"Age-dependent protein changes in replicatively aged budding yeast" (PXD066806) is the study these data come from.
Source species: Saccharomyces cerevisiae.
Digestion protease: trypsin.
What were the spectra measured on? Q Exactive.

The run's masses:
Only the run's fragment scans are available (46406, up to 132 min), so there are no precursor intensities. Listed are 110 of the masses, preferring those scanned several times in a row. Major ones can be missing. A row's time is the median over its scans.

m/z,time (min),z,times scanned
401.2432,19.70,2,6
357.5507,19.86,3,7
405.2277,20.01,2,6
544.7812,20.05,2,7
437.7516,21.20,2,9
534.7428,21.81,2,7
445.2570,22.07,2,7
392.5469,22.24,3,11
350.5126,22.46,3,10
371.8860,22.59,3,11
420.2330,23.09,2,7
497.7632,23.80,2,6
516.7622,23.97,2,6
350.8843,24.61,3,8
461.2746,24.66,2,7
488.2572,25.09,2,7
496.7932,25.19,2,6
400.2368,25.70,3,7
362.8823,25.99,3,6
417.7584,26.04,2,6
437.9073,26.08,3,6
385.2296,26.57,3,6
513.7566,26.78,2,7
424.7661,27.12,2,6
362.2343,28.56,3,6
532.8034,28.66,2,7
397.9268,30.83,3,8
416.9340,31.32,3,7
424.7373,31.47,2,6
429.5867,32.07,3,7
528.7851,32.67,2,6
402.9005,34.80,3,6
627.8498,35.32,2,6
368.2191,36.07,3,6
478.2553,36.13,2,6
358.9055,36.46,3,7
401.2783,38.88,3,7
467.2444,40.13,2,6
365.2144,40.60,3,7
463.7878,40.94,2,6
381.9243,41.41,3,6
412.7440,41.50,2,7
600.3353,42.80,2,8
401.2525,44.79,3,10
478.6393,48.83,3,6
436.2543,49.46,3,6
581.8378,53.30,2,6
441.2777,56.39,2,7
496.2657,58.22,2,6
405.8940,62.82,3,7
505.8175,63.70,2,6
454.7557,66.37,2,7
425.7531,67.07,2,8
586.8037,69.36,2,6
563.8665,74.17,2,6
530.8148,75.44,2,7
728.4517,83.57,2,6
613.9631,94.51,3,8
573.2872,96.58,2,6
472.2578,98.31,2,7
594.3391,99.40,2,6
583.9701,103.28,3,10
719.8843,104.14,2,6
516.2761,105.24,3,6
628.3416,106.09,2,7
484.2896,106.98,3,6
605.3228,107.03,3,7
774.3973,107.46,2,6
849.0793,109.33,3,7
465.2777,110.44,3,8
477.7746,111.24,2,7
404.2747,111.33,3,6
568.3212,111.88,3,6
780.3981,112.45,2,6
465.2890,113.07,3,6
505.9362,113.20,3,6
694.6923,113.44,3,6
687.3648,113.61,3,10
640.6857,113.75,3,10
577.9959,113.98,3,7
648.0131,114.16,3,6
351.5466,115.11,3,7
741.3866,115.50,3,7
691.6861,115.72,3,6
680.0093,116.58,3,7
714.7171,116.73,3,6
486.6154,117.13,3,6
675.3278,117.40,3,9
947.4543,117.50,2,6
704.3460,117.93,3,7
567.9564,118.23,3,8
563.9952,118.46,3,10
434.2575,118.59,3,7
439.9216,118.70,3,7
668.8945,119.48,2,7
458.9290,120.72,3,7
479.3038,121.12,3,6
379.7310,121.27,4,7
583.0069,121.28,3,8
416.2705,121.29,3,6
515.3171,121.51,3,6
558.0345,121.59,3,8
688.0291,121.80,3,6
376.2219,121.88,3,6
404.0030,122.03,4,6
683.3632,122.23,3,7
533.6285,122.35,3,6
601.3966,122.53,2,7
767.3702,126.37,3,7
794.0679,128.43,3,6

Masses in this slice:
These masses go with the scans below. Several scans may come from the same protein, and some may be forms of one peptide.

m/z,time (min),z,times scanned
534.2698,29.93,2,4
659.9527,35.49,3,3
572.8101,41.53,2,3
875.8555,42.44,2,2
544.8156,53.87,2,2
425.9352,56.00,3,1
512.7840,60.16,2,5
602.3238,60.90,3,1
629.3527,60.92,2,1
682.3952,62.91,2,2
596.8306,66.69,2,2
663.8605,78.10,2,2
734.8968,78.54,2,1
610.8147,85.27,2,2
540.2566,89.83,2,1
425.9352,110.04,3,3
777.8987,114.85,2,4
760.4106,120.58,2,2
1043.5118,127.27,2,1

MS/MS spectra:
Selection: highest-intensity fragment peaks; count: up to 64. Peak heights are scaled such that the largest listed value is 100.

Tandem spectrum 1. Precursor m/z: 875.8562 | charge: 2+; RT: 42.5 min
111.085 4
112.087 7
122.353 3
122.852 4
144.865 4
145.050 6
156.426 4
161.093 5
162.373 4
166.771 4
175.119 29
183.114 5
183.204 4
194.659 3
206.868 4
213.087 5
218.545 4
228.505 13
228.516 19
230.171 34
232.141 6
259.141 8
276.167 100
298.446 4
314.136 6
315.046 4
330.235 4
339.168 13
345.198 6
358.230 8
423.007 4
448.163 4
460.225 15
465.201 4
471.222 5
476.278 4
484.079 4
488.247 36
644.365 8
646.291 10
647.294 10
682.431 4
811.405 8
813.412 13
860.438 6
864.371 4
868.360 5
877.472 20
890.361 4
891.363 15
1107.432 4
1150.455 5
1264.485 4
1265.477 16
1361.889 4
Proposed sequence: [+229.1629]-DDADEDEEDPDTR
Certainty: very strong, 99%
Other candidates: -
From: V-type proton ATPase subunit B (VMA2, P16140)
Ions assigned:
175.119: y1 +R
276.167: y2 +T
488.247: y4 +PD
345.198: b1 +[+229.1629]-D
460.225: b2 +D
646.291: b4 +AD
890.361: b6 +ED
259.141: y2-NH3
471.222: y4-NH3
314.136: int(PDT)
112.087: Imm-R-NH3
230.171: intact tag

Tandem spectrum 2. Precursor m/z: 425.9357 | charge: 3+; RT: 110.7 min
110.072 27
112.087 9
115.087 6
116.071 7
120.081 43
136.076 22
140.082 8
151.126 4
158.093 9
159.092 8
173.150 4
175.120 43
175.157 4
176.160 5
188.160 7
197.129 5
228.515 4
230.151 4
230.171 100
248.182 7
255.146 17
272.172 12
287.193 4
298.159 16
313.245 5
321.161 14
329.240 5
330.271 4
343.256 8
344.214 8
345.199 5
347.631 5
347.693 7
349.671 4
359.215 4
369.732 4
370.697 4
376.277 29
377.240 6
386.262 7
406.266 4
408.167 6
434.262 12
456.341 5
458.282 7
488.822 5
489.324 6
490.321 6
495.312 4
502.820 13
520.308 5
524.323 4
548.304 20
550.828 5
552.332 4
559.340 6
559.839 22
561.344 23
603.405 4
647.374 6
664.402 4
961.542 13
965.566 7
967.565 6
Proposed sequence: [+229.1629]-GFNVK[+229.1629]PR
Certainty: very strong, 99%
Other candidates: -
From: V-type proton ATPase subunit B (VMA2, P16140)
Ions assigned:
175.120: y1 +R
272.172: y2 +P
495.312: y6++
287.193: b1 +[+229.1629]-G
434.262: b2 +F
548.304: b3 +N
647.374: b4 +V
502.820: b5++ +K[+229.1629]
158.093: y1-NH3
255.146: y2-NH3
406.266: a2
520.308: a3
112.087: Imm-R-NH3
120.081: Imm-F
230.171: intact tag

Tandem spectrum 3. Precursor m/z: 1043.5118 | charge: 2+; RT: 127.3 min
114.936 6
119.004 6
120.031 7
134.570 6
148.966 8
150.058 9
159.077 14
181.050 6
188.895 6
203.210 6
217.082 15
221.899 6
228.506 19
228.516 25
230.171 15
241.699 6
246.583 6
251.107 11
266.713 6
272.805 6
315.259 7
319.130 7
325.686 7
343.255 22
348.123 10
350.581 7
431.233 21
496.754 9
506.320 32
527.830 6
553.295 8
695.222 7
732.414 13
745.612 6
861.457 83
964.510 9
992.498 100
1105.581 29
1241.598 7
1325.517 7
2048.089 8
Proposed sequence: [+229.1629]-IYPEEMISTGVSAIDTM
Certainty: very strong, 99%
Other candidates: -
From: V-type proton ATPase subunit B (VMA2, P16140)
Ions assigned:
150.058: y1 +M
251.107: y2 +T
343.255: b1 +[+229.1629]-I
506.320: b2 +Y
732.414: b4 +PE
861.457: b5 +E
992.498: b6 +M
1105.581: b7 +I
348.123: y3-H2O
315.259: a1
159.077: int(TG)
217.082: int(DT)
230.171: intact tag

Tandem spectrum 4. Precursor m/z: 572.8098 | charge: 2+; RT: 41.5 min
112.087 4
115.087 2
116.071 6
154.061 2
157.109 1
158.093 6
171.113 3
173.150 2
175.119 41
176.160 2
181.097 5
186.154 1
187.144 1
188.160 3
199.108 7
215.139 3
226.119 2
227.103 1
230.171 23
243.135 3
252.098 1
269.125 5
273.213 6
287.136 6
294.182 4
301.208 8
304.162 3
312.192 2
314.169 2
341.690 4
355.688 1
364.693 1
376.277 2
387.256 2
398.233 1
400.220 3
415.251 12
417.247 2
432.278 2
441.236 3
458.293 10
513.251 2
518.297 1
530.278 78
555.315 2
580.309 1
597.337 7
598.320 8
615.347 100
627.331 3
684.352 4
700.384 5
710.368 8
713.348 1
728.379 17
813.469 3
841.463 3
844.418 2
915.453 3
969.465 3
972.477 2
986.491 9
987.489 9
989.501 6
Proposed sequence: [+229.1629]-ANDPTIER
Certainty: very strong, 99%
Other candidates: -
From: V-type proton ATPase subunit B (VMA2, P16140)
Ions assigned:
175.119: y1 +R
304.162: y2 +E
417.247: y3 +I
518.297: y4 +T
615.347: y5 +P
844.418: y7 +ND
301.208: b1 +[+229.1629]-A
415.251: b2 +N
530.278: b3 +D
627.331: b4 +P
728.379: b5 +T
841.463: b6 +I
157.109: y1-H2O
158.093: y1-NH3
287.136: y2-NH3
400.220: y3-NH3
597.337: y5-H2O
598.320: y5-NH3
713.348: y6-NH3
513.251: b3-NH3
710.368: b5-H2O
273.213: a1
387.256: a2
700.384: a5
813.469: a6
171.113: int(PT-CO)
181.097: int(PT-H2O)
187.144: int(TI-CO)
199.108: int(PT)
215.139: int(TI)
243.135: int(IE)
294.182: int(PTI-H2O)
312.192: int(PTI)
441.236: int(PTIE)
112.087: Imm-R-NH3
230.171: intact tag

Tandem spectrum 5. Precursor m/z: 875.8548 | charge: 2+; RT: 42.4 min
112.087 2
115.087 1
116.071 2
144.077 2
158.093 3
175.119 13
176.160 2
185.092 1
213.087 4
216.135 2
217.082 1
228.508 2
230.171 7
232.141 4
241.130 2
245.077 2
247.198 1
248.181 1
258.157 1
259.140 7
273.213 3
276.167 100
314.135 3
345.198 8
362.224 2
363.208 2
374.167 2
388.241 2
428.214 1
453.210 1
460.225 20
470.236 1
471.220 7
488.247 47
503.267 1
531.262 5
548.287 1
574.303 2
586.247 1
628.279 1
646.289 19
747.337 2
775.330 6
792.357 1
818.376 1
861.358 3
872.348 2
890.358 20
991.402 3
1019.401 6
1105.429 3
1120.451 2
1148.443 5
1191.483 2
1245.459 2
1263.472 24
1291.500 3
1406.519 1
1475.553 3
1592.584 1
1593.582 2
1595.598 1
The same precursor as scan 1 and at about the same time. Shared peaks include that scan's b1, b2, b4, b6, y1, y2 and y4.
Proposed sequence: [+229.1629]-DDADEDEEDPDTR
Certainty: very strong, 99%
Other candidates: -
From: V-type proton ATPase subunit B (VMA2, P16140)
Ions assigned:
175.119: y1 +R
276.167: y2 +T
488.247: y4 +PD
861.358: y7 +EED
1105.429: y9 +ED
1291.500: y11 +AD
1406.519: y12 +D
345.198: b1 +[+229.1629]-D
460.225: b2 +D
531.262: b3 +A
646.289: b4 +D
775.330: b5 +E
890.358: b6 +D
1019.401: b7 +E
1148.443: b8 +E
1263.472: b9 +D
1475.553: b11 +PD
158.093: y1-NH3
258.157: y2-H2O
259.140: y2-NH3
374.167: y3-NH3
470.236: y4-H2O
471.220: y4-NH3
586.247: y5-NH3
628.279: b4-H2O
872.348: b6-H2O
1245.459: b9-H2O
503.267: a3
747.337: a5
991.402: a7
1120.451: a8
185.092: int(DP-CO)
213.087: int(DP)
217.082: int(DT)
245.077: int(DE)
314.135: int(PDT)
112.087: Imm-R-NH3
230.171: intact tag

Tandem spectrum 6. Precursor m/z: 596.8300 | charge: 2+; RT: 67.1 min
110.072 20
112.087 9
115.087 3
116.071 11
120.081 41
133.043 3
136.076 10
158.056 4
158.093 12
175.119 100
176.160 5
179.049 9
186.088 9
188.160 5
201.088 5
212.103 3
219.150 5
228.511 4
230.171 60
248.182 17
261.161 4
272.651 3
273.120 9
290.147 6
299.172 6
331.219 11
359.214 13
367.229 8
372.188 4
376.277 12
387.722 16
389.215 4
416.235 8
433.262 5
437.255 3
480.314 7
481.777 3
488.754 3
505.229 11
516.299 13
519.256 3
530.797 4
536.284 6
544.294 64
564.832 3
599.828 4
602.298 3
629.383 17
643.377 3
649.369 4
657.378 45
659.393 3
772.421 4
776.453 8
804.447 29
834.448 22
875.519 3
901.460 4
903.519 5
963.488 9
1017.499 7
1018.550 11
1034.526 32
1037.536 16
Proposed sequence: [+229.1629]-EGQIFVDR
Certainty: very strong, 99%
Other candidates: -
From: V-type proton ATPase subunit B (VMA2, P16140)
Ions assigned:
175.119: y1 +R
290.147: y2 +D
389.215: y3 +V
536.284: y4 +F
649.369: y5 +I
834.448: y7 +GQ
359.214: b1 +[+229.1629]-E
416.235: b2 +G
544.294: b3 +Q
657.378: b4 +I
804.447: b5 +F
903.519: b6 +V
1018.550: b7 +D
158.093: y1-NH3
273.120: y2-NH3
372.188: y3-NH3
519.256: y4-NH3
331.219: a1
516.299: a3
629.383: a4
776.453: a5
875.519: a6
186.088: int(GQ)
261.161: int(IF)
299.172: int(GQI)
112.087: Imm-R-NH3
120.081: Imm-F
230.171: intact tag

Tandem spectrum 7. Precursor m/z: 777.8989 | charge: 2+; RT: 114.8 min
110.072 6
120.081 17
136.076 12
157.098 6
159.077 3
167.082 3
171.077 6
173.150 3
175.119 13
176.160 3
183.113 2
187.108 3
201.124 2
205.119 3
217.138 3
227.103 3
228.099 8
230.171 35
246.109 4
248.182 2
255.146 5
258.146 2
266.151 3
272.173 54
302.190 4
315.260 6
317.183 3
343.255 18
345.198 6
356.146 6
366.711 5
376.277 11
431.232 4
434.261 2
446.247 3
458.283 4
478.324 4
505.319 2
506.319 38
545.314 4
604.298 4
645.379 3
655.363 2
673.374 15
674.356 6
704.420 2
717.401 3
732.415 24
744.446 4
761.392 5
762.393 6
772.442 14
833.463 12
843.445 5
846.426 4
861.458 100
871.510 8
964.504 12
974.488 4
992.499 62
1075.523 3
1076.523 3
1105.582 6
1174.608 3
Relative to scan 3, this peptide measures about 531.23 Da lighter. The peaks in common include scan 3's b1, b2, b4, b5, b6 and b7.
Proposed sequence: [+229.1629]-IYPEEMISTGVS
Certainty: very strong, 99%
Other candidates: -
From: V-type proton ATPase subunit B (VMA2, P16140)
Ions assigned:
205.119: y2 +VS
343.255: b1 +[+229.1629]-I
506.319: b2 +Y
732.415: b4 +PE
861.458: b5 +E
992.499: b6 +M
1105.582: b7 +I
187.108: y2-H2O
843.445: b5-H2O
974.488: b6-H2O
1174.608: b8-H2O
315.260: a1
478.324: a2
704.420: a4
833.463: a5
964.504: a6
157.098: int(GV)
159.077: int(TG)
183.113: int(IS-H2O)
201.124: int(IS)
227.103: int(PE)
228.099: int(STG-H2O)
246.109: int(STG)
258.146: int(TGV)
356.146: int(PEE)
136.076: Imm-Y
230.171: intact tag

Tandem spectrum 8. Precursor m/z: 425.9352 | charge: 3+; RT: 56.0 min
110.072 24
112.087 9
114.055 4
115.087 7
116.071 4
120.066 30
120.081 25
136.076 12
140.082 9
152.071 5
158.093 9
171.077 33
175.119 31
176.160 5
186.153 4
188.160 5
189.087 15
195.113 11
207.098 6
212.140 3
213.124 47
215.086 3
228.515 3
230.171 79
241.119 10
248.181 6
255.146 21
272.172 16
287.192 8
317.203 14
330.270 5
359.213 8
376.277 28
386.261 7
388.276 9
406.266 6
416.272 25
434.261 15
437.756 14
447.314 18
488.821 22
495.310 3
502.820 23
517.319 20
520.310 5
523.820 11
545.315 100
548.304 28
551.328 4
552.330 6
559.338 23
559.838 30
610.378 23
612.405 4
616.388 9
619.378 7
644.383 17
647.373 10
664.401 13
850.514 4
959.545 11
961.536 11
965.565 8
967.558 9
Same precursor as scan 2, but 55 min earlier. The peaks in common include that scan's b1, b2, b3, b4, b5++, y1, y2 and y6++.
Proposed sequence: [+229.1629]-GFNVK[+229.1629]PR
Certainty: very strong, 99%
Other candidates: -
From: V-type proton ATPase subunit B (VMA2, P16140)
Ions assigned:
175.119: y1 +R
272.172: y2 +P
495.310: y6++
287.192: b1 +[+229.1629]-G
434.261: b2 +F
548.304: b3 +N
647.373: b4 +V
502.820: b5++ +K[+229.1629]
158.093: y1-NH3
255.146: y2-NH3
612.405: y3-NH3
406.266: a2
520.310: a3
619.378: a4
112.087: Imm-R-NH3
120.081: Imm-F
230.171: intact tag

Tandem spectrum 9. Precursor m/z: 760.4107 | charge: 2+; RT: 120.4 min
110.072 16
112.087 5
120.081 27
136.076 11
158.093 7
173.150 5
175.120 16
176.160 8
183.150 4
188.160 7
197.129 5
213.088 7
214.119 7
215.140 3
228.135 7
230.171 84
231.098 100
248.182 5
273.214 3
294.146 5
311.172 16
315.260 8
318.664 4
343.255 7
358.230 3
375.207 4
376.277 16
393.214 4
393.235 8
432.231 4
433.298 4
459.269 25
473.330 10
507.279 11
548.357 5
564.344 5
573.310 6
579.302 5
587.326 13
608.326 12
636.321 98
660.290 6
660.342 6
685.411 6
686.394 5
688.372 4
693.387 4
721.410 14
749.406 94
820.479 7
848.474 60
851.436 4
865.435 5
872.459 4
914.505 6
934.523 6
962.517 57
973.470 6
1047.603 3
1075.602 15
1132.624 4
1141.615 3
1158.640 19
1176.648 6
Proposed sequence: [+229.1629]-YNEIVNLTLPD
Certainty: very strong, 99%
Other candidates: -
From: V-type proton ATPase subunit B (VMA2, P16140)
Ions assigned:
231.098: y2 +PD
393.235: b1 +[+229.1629]-Y
507.279: b2 +N
636.321: b3 +E
749.406: b4 +I
848.474: b5 +V
962.517: b6 +N
1075.602: b7 +L
1176.648: b8 +T
213.088: y2-H2O
1158.640: b8-H2O
608.326: a3
721.410: a4
820.479: a5
934.523: a6
1047.603: a7
197.129: int(LT-H2O)
214.119: int(VN)
215.140: int(LT)
228.135: int(NL)
136.076: Imm-Y
230.171: intact tag

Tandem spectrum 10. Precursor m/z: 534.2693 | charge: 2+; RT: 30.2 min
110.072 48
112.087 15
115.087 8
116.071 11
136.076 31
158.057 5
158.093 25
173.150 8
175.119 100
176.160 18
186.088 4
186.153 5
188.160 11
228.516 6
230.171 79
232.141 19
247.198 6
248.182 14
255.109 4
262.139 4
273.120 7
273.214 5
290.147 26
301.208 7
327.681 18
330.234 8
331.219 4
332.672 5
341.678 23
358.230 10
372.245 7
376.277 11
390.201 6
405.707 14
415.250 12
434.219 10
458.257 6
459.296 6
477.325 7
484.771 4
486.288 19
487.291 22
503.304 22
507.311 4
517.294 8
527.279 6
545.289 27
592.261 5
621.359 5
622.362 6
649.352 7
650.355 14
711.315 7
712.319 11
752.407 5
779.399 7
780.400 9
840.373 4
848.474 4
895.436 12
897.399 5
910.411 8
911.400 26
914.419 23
Proposed sequence: [+229.1629]-QGAYEDR
Certainty: very strong, 98%
Other candidates: -
From: V-type proton ATPase subunit B (VMA2, P16140)
Ions assigned:
175.119: y1 +R
290.147: y2 +D
358.230: b1 +[+229.1629]-Q
415.250: b2 +G
486.288: b3 +A
649.352: b4 +Y
158.093: y1-NH3
273.120: y2-NH3
330.234: a1
621.359: a4
112.087: Imm-R-NH3
136.076: Imm-Y
230.171: intact tag

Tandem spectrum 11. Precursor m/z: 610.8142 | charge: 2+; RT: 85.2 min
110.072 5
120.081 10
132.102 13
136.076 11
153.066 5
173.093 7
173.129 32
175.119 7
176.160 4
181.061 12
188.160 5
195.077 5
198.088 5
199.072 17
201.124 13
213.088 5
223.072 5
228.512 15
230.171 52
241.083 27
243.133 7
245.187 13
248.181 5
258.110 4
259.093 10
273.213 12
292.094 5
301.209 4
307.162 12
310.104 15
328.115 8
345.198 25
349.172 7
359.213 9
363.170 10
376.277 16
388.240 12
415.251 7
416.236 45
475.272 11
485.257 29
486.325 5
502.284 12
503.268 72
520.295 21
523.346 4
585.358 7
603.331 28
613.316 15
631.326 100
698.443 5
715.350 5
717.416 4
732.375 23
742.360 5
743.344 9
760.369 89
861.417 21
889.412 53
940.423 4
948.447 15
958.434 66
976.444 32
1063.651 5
Proposed sequence: [+229.1629]-DASQEESLI
Certainty: very strong, 99%
Other candidates: -
From: V-type proton ATPase subunit B (VMA2, P16140)
Ions assigned:
132.102: y1 +I
245.187: y2 +L
345.198: b1 +[+229.1629]-D
416.236: b2 +A
503.268: b3 +S
631.326: b4 +Q
760.369: b5 +E
889.412: b6 +E
976.444: b7 +S
485.257: b3-H2O
613.316: b4-H2O
742.360: b5-H2O
743.344: b5-NH3
958.434: b7-H2O
388.240: a2
475.272: a3
603.331: a4
732.375: a5
861.417: a6
948.447: a7
173.129: int(SL-CO)
201.124: int(SL)
241.083: int(EE-H2O)
258.110: int(QE)
259.093: int(EE)
230.171: intact tag

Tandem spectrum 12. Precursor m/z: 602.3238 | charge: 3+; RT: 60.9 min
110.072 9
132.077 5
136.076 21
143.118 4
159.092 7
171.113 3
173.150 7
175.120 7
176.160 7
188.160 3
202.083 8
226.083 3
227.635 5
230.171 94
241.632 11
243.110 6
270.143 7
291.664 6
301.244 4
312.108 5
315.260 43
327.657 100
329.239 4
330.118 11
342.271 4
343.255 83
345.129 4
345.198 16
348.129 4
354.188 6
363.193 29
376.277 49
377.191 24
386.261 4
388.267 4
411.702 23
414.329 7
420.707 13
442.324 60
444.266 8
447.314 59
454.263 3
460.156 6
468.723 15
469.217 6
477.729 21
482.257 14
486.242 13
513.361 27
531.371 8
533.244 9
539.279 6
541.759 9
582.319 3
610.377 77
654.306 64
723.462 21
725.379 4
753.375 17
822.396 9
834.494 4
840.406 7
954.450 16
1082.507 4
Proposed sequence: [+229.1629]-DHGDVSNQLYAK[+229.1629]
Certainty: very strong, 99%
Other candidates: -
From: V-type proton ATPase subunit B (VMA2, P16140)
Ions assigned:
376.277: y1 +K[+229.1629]
447.314: y2 +A
610.377: y3 +Y
723.462: y4 +L
345.198: b1 +[+229.1629]-D
482.257: b2 +H
241.632: b2++
539.279: b3 +G
270.143: b3++
654.306: b4 +D
327.657: b4++
753.375: b5 +V
377.191: b5++
840.406: b6 +S
420.707: b6++
954.450: b7 +N
477.729: b7++
1082.507: b8 +Q
541.759: b8++
834.494: y5-NH3
822.396: b6-H2O
411.702: b6-H2O++
468.723: b7-H2O++
469.217: b7-NH3++
533.244: b8-NH3++
454.263: a2
725.379: a5
202.083: int(SN)
243.110: int(NQ)
110.072: Imm-H
136.076: Imm-Y
230.171: intact tag

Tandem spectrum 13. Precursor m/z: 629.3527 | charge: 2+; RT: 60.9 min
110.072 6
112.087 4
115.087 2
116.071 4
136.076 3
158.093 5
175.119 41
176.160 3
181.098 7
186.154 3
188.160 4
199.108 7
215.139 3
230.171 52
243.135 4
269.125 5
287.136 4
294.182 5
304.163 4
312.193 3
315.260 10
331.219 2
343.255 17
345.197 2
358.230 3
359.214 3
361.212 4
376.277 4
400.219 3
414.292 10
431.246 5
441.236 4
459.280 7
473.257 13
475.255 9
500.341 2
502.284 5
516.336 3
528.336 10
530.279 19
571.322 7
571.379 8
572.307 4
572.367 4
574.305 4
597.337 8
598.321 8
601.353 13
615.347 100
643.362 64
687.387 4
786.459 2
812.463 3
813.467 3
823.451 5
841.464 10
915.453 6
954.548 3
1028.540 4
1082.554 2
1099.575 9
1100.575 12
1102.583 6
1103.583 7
Against scan 4, the neutral mass is about 113.09 Da heavier. Shared peaks include scan 4's y1, y2 and y5. Moved by the same mass: scan 4's b1 to 414.292 (b2 here), b2 to 528.336 (b3 here), b3 to 643.362 (b4 here), b5 to 841.464 (b6 here), b6 to 954.548 (b7 here).
Proposed sequence: [+229.1629]-LANDPTIER
Certainty: very strong, 99%
Other candidates: -
From: V-type proton ATPase subunit B (VMA2, P16140)
Ions assigned:
175.119: y1 +R
304.163: y2 +E
615.347: y5 +PTI
915.453: y8 +AND
343.255: b1 +[+229.1629]-L
414.292: b2 +A
528.336: b3 +N
643.362: b4 +D
841.464: b6 +PT
954.548: b7 +I
158.093: y1-NH3
287.136: y2-NH3
400.219: y3-NH3
597.337: y5-H2O
598.321: y5-NH3
823.451: b6-H2O
315.260: a1
500.341: a3
813.467: a6
181.098: int(PT-H2O)
199.108: int(PT)
215.139: int(TI)
243.135: int(IE)
294.182: int(PTI-H2O)
312.193: int(PTI)
441.236: int(PTIE)
112.087: Imm-R-NH3
230.171: intact tag

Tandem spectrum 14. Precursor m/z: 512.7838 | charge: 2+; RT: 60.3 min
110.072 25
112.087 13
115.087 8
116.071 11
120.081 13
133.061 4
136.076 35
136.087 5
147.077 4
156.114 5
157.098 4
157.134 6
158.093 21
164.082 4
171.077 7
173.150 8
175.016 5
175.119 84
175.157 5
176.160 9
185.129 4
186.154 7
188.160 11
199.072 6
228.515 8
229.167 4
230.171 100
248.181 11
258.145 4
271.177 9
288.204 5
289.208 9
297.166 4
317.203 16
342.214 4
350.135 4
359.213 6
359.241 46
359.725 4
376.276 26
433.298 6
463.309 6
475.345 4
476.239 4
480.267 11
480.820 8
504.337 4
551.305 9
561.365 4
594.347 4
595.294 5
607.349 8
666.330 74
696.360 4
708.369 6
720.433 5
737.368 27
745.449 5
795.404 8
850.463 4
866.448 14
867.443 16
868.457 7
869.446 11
Proposed sequence: [+229.1629]-SYADALR
Certainty: very strong, 99%
Other candidates: -
From: V-type proton ATPase subunit B (VMA2, P16140)
Ions assigned:
175.119: y1 +R
288.204: y2 +L
359.241: y3 +A
708.369: y6 +YAD
317.203: b1 +[+229.1629]-S
480.267: b2 +Y
551.305: b3 +A
666.330: b4 +D
737.368: b5 +A
158.093: y1-NH3
271.177: y2-NH3
342.214: y3-NH3
289.208: a1
157.134: int(AL-CO)
185.129: int(AL)
350.135: int(YAD)
112.087: Imm-R-NH3
136.076: Imm-Y
230.171: intact tag

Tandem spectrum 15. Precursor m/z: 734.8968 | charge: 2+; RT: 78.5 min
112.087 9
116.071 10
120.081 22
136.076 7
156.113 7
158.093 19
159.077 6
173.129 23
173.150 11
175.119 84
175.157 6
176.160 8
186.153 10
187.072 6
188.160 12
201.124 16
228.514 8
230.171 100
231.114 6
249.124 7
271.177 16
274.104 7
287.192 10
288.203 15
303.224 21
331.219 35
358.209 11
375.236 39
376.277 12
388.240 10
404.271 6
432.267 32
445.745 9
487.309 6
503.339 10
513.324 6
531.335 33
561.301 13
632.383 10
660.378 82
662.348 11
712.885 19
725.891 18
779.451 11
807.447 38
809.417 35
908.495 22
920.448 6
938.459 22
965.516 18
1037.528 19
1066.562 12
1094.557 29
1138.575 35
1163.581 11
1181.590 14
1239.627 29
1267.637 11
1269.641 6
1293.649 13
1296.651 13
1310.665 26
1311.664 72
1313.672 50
Proposed sequence: [+229.1629]-TTVEFTGESLR
Certainty: very strong, 99%
Other candidates: -
From: V-type proton ATPase subunit B (VMA2, P16140)
Ions assigned:
175.119: y1 +R
288.203: y2 +L
375.236: y3 +S
561.301: y5 +GE
662.348: y6 +T
809.417: y7 +F
938.459: y8 +E
1037.528: y9 +V
1138.575: y10 +T
331.219: b1 +[+229.1629]-T
432.267: b2 +T
531.335: b3 +V
660.378: b4 +E
807.447: b5 +F
908.495: b6 +T
965.516: b7 +G
1094.557: b8 +E
1181.590: b9 +S
158.093: y1-NH3
271.177: y2-NH3
358.209: y3-NH3
920.448: y8-H2O
513.324: b3-H2O
1163.581: b9-H2O
303.224: a1
404.271: a2
503.339: a3
632.383: a4
779.451: a5
1066.562: a8
725.891: precursor-H2O++
159.077: int(TG)
173.129: int(TV-CO)
187.072: int(GE)
201.124: int(TV)
231.114: int(FT-H2O)
249.124: int(FT)
274.104: int(GES)
112.087: Imm-R-NH3
120.081: Imm-F
230.171: intact tag

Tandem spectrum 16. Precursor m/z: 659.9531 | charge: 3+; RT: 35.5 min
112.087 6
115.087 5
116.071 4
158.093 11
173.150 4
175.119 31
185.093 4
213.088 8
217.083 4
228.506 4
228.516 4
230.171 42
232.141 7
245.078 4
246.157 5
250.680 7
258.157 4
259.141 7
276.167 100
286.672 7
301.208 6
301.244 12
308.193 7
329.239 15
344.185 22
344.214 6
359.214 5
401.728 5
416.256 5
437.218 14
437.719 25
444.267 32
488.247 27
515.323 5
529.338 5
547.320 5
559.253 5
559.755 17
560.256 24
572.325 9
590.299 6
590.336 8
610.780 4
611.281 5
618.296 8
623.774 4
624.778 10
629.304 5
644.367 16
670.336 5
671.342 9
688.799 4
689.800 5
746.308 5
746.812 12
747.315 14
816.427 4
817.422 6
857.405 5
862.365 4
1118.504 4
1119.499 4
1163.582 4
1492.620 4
Against scan 1, this peptide measures about 227.14 Da heavier. Shared peaks include scan 1's y1, y2 and y4.
Proposed sequence: [+229.1629]-ARDDADEDEEDPDTR
Certainty: very strong, 99%
Other candidates: -
From: V-type proton ATPase subunit B (VMA2, P16140)
Ions assigned:
175.119: y1 +R
276.167: y2 +T
488.247: y4 +PD
301.208: b1 +[+229.1629]-A
286.672: b3++ +RD
344.185: b4++ +D
437.218: b6++ +AD
559.253: b8++ +ED
623.774: b9++ +E
158.093: y1-NH3
258.157: y2-H2O
259.141: y2-NH3
670.336: b4-NH3
112.087: Imm-R-NH3
230.171: intact tag

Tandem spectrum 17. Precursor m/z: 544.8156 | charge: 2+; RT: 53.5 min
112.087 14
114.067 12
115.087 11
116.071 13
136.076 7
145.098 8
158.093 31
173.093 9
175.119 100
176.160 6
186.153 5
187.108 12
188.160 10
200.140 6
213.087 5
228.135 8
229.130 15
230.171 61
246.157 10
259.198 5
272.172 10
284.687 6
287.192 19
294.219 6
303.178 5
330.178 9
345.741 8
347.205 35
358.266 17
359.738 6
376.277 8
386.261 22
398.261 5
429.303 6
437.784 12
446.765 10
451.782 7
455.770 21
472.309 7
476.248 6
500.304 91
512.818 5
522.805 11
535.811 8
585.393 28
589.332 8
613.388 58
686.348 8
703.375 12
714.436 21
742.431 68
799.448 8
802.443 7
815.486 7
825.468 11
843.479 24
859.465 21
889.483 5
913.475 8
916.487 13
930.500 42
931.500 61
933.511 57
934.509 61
Proposed sequence: [+229.1629]-GVNLETAR
Certainty: very strong, 99%
Other candidates: -
From: V-type proton ATPase subunit B (VMA2, P16140)
Ions assigned:
175.119: y1 +R
246.157: y2 +A
347.205: y3 +T
476.248: y4 +E
589.332: y5 +L
703.375: y6 +N
802.443: y7 +V
287.192: b1 +[+229.1629]-G
386.261: b2 +V
500.304: b3 +N
613.388: b4 +L
742.431: b5 +E
843.479: b6 +T
158.093: y1-NH3
229.130: y2-NH3
330.178: y3-NH3
686.348: y6-NH3
825.468: b6-H2O
259.198: a1
358.266: a2
472.309: a3
585.393: a4
714.436: a5
815.486: a6
535.811: precursor-H2O++
145.098: int(TA-CO)
173.093: int(TA)
200.140: int(NL-CO)
228.135: int(NL)
112.087: Imm-R-NH3
230.171: intact tag

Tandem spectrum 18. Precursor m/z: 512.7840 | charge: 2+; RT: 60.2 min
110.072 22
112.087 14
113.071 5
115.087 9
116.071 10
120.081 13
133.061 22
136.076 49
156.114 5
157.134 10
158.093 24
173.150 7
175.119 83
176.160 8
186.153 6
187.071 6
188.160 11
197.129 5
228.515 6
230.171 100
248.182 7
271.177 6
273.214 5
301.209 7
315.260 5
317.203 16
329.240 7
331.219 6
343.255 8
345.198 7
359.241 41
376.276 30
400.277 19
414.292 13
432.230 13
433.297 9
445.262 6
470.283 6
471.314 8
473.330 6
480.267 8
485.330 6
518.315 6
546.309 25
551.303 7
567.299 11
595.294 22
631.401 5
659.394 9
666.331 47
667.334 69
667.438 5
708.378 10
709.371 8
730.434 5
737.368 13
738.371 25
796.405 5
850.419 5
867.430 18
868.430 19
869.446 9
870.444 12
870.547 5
Same precursor as scan 14 and at about the same time. The peaks in common include scan 14's b1, b2, b3, b4, b5, y1 and y3.
Proposed sequence: [+229.1629]-SYADALR
Certainty: very strong, 98%
Other candidates: -
From: V-type proton ATPase subunit B (VMA2, P16140)
Ions assigned:
175.119: y1 +R
359.241: y3 +AL
317.203: b1 +[+229.1629]-S
480.267: b2 +Y
551.303: b3 +A
666.331: b4 +D
737.368: b5 +A
158.093: y1-NH3
271.177: y2-NH3
709.371: a5
112.087: Imm-R-NH3
136.076: Imm-Y
230.171: intact tag

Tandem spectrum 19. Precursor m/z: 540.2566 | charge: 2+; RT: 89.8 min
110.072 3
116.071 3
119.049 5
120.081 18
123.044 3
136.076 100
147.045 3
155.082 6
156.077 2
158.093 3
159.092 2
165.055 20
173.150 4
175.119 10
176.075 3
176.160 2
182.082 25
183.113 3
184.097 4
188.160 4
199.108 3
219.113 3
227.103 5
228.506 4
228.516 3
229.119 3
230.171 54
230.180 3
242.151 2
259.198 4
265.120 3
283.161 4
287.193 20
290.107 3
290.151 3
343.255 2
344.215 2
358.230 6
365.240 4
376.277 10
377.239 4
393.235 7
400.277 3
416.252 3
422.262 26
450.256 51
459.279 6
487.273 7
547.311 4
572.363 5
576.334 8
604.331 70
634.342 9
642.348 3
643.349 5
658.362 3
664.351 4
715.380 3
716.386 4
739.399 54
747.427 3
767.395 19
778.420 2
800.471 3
Proposed sequence: [+229.1629]-GYPGYMY
Certainty: strong, 95%
Other candidates: -
From: V-type proton ATPase subunit B (VMA2, P16140)
Ions assigned:
182.082: y1 +Y
287.193: b1 +[+229.1629]-G
450.256: b2 +Y
547.311: b3 +P
604.331: b4 +G
767.395: b5 +Y
259.198: a1
422.262: a2
576.334: a4
739.399: a5
155.082: int(PG)
136.076: Imm-Y
230.171: intact tag

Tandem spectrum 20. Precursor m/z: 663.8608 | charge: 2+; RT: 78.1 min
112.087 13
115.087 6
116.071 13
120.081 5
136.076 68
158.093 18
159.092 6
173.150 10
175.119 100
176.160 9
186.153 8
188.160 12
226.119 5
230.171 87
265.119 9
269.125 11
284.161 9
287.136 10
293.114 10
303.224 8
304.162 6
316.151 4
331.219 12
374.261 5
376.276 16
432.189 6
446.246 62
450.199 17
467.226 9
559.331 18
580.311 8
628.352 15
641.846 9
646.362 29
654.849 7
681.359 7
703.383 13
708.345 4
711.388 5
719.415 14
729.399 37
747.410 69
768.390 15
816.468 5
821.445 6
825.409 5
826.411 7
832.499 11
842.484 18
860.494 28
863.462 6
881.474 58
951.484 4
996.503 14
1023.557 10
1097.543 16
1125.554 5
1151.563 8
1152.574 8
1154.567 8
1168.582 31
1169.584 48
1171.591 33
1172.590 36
Proposed sequence: [+229.1629]-TDLSTIYER
Certainty: very strong, 99%
Other candidates: -
From: V-type proton ATPase subunit B (VMA2, P16140)
Ions assigned:
175.119: y1 +R
304.162: y2 +E
467.226: y3 +Y
580.311: y4 +I
681.359: y5 +T
768.390: y6 +S
881.474: y7 +L
996.503: y8 +D
331.219: b1 +[+229.1629]-T
446.246: b2 +D
559.331: b3 +L
646.362: b4 +S
747.410: b5 +T
860.494: b6 +I
1023.557: b7 +Y
158.093: y1-NH3
287.136: y2-NH3
450.199: y3-NH3
863.462: y7-H2O
628.352: b4-H2O
729.399: b5-H2O
842.484: b6-H2O
303.224: a1
719.415: a5
832.499: a6
654.849: precursor-H2O++
265.119: int(YE-CO)
293.114: int(YE)
316.151: int(DLS)
112.087: Imm-R-NH3
136.076: Imm-Y
230.171: intact tag

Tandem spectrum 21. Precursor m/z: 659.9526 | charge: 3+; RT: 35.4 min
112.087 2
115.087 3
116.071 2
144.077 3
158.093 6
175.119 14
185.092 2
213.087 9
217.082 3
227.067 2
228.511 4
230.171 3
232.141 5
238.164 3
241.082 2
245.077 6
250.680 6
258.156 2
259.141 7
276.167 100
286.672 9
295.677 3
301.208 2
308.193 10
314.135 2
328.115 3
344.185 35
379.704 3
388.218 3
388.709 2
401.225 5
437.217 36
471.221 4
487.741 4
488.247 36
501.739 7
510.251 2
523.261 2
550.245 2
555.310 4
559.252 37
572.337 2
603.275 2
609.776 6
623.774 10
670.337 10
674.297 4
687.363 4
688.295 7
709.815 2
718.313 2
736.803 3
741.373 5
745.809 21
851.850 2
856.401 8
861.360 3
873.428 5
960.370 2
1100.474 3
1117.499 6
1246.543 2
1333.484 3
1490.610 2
Same precursor as scan 16 and at about the same time. The peaks in common include scan 16's b3++, b4++, b6++, b8++, b9++, y1, y2 and y4.
Proposed sequence: [+229.1629]-ARDDADEDEEDPDTR
Certainty: very strong, 99%
Other candidates: -
From: V-type proton ATPase subunit B (VMA2, P16140)
Ions assigned:
175.119: y1 +R
276.167: y2 +T
488.247: y4 +PD
603.275: y5 +D
861.360: y7 +EE
301.208: b1 +[+229.1629]-A
572.337: b3 +RD
286.672: b3++
687.363: b4 +D
344.185: b4++
379.704: b5++ +A
873.428: b6 +D
437.217: b6++
501.739: b7++ +E
1117.499: b8 +D
559.252: b8++
1246.543: b9 +E
623.774: b9++
688.295: b10++ +E
1490.610: b11 +D
745.809: b11++
851.850: b13++ +PD
158.093: y1-NH3
258.156: y2-H2O
259.141: y2-NH3
471.221: y4-NH3
555.310: b3-NH3
670.337: b4-NH3
741.373: b5-NH3
856.401: b6-NH3
1100.474: b8-NH3
550.245: b8-H2O++
736.803: b11-H2O++
185.092: int(DP-CO)
213.087: int(DP)
217.082: int(DT)
227.067: int(DE-H2O)
245.077: int(DE)
314.135: int(PDT)
328.115: int(DPD)
112.087: Imm-R-NH3
230.171: intact tag

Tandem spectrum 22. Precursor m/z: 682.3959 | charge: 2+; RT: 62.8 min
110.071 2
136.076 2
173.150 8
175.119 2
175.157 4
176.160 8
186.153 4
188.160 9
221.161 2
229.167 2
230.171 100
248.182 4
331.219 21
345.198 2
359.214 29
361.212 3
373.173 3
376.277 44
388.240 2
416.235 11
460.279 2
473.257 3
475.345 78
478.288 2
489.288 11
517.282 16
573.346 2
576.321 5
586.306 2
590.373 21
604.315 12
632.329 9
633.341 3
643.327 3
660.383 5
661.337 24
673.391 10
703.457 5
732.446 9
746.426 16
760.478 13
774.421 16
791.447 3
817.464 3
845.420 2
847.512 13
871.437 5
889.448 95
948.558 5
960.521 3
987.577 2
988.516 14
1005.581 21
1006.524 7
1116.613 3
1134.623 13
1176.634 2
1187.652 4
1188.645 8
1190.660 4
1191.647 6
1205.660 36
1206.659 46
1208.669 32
Proposed sequence: [+229.1629]-EGTSGIDVK[+229.1629]
Certainty: very strong, 99%
Other candidates: -
From: V-type proton ATPase subunit B (VMA2, P16140)
Ions assigned:
376.277: y1 +K[+229.1629]
475.345: y2 +V
590.373: y3 +D
703.457: y4 +I
760.478: y5 +G
847.512: y6 +S
948.558: y7 +T
1005.581: y8 +G
359.214: b1 +[+229.1629]-E
416.235: b2 +G
517.282: b3 +T
604.315: b4 +S
661.337: b5 +G
774.421: b6 +I
889.448: b7 +D
988.516: b8 +V
573.346: y3-NH3
987.577: y8-H2O
586.306: b4-H2O
643.327: b5-H2O
871.437: b7-H2O
331.219: a1
388.240: a2
489.288: a3
576.321: a4
633.341: a5
746.426: a6
960.521: a8
673.391: precursor-H2O++
373.173: int(SGID)
230.171: intact tag

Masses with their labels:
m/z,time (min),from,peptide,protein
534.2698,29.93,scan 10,[+229.1629]-QGAYEDR,VMA2
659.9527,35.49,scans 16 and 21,[+229.1629]-ARDDADEDEEDPDTR,VMA2
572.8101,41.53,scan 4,[+229.1629]-ANDPTIER,VMA2
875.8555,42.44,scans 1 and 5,[+229.1629]-DDADEDEEDPDTR,VMA2
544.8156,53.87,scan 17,[+229.1629]-GVNLETAR,VMA2
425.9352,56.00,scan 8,[+229.1629]-GFNVK[+229.1629]PR,VMA2
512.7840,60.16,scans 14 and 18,[+229.1629]-SYADALR,VMA2
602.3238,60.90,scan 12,[+229.1629]-DHGDVSNQLYAK[+229.1629],VMA2
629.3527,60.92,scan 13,[+229.1629]-LANDPTIER,VMA2
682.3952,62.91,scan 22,[+229.1629]-EGTSGIDVK[+229.1629],VMA2
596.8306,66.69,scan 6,[+229.1629]-EGQIFVDR,VMA2
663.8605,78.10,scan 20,[+229.1629]-TDLSTIYER,VMA2
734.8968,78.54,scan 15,[+229.1629]-TTVEFTGESLR,VMA2
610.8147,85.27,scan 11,[+229.1629]-DASQEESLI,VMA2
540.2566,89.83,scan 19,[+229.1629]-GYPGYMY,VMA2
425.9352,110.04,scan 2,[+229.1629]-GFNVK[+229.1629]PR,VMA2
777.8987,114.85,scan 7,[+229.1629]-IYPEEMISTGVS,VMA2
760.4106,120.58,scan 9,[+229.1629]-YNEIVNLTLPD,VMA2
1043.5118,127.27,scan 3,[+229.1629]-IYPEEMISTGVSAIDTM,VMA2

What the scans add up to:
- Scans 1, 2, 3, 4, 5, 6, 7, 8, 9, 10, 11, 12, 13, 14, 15, 16, 17, 18, 19, 20, 21 and 22: 18 peptides of V-type proton ATPase subunit B (VMA2, P16140). These scans cover residues 19-25, 49-59, 81-89, 91-101, 145-161, 216-223, 244-252, 283-289, 303-318, 355-362, 395-406, 446-452, 488-502 and 509-517 of its 517 residues.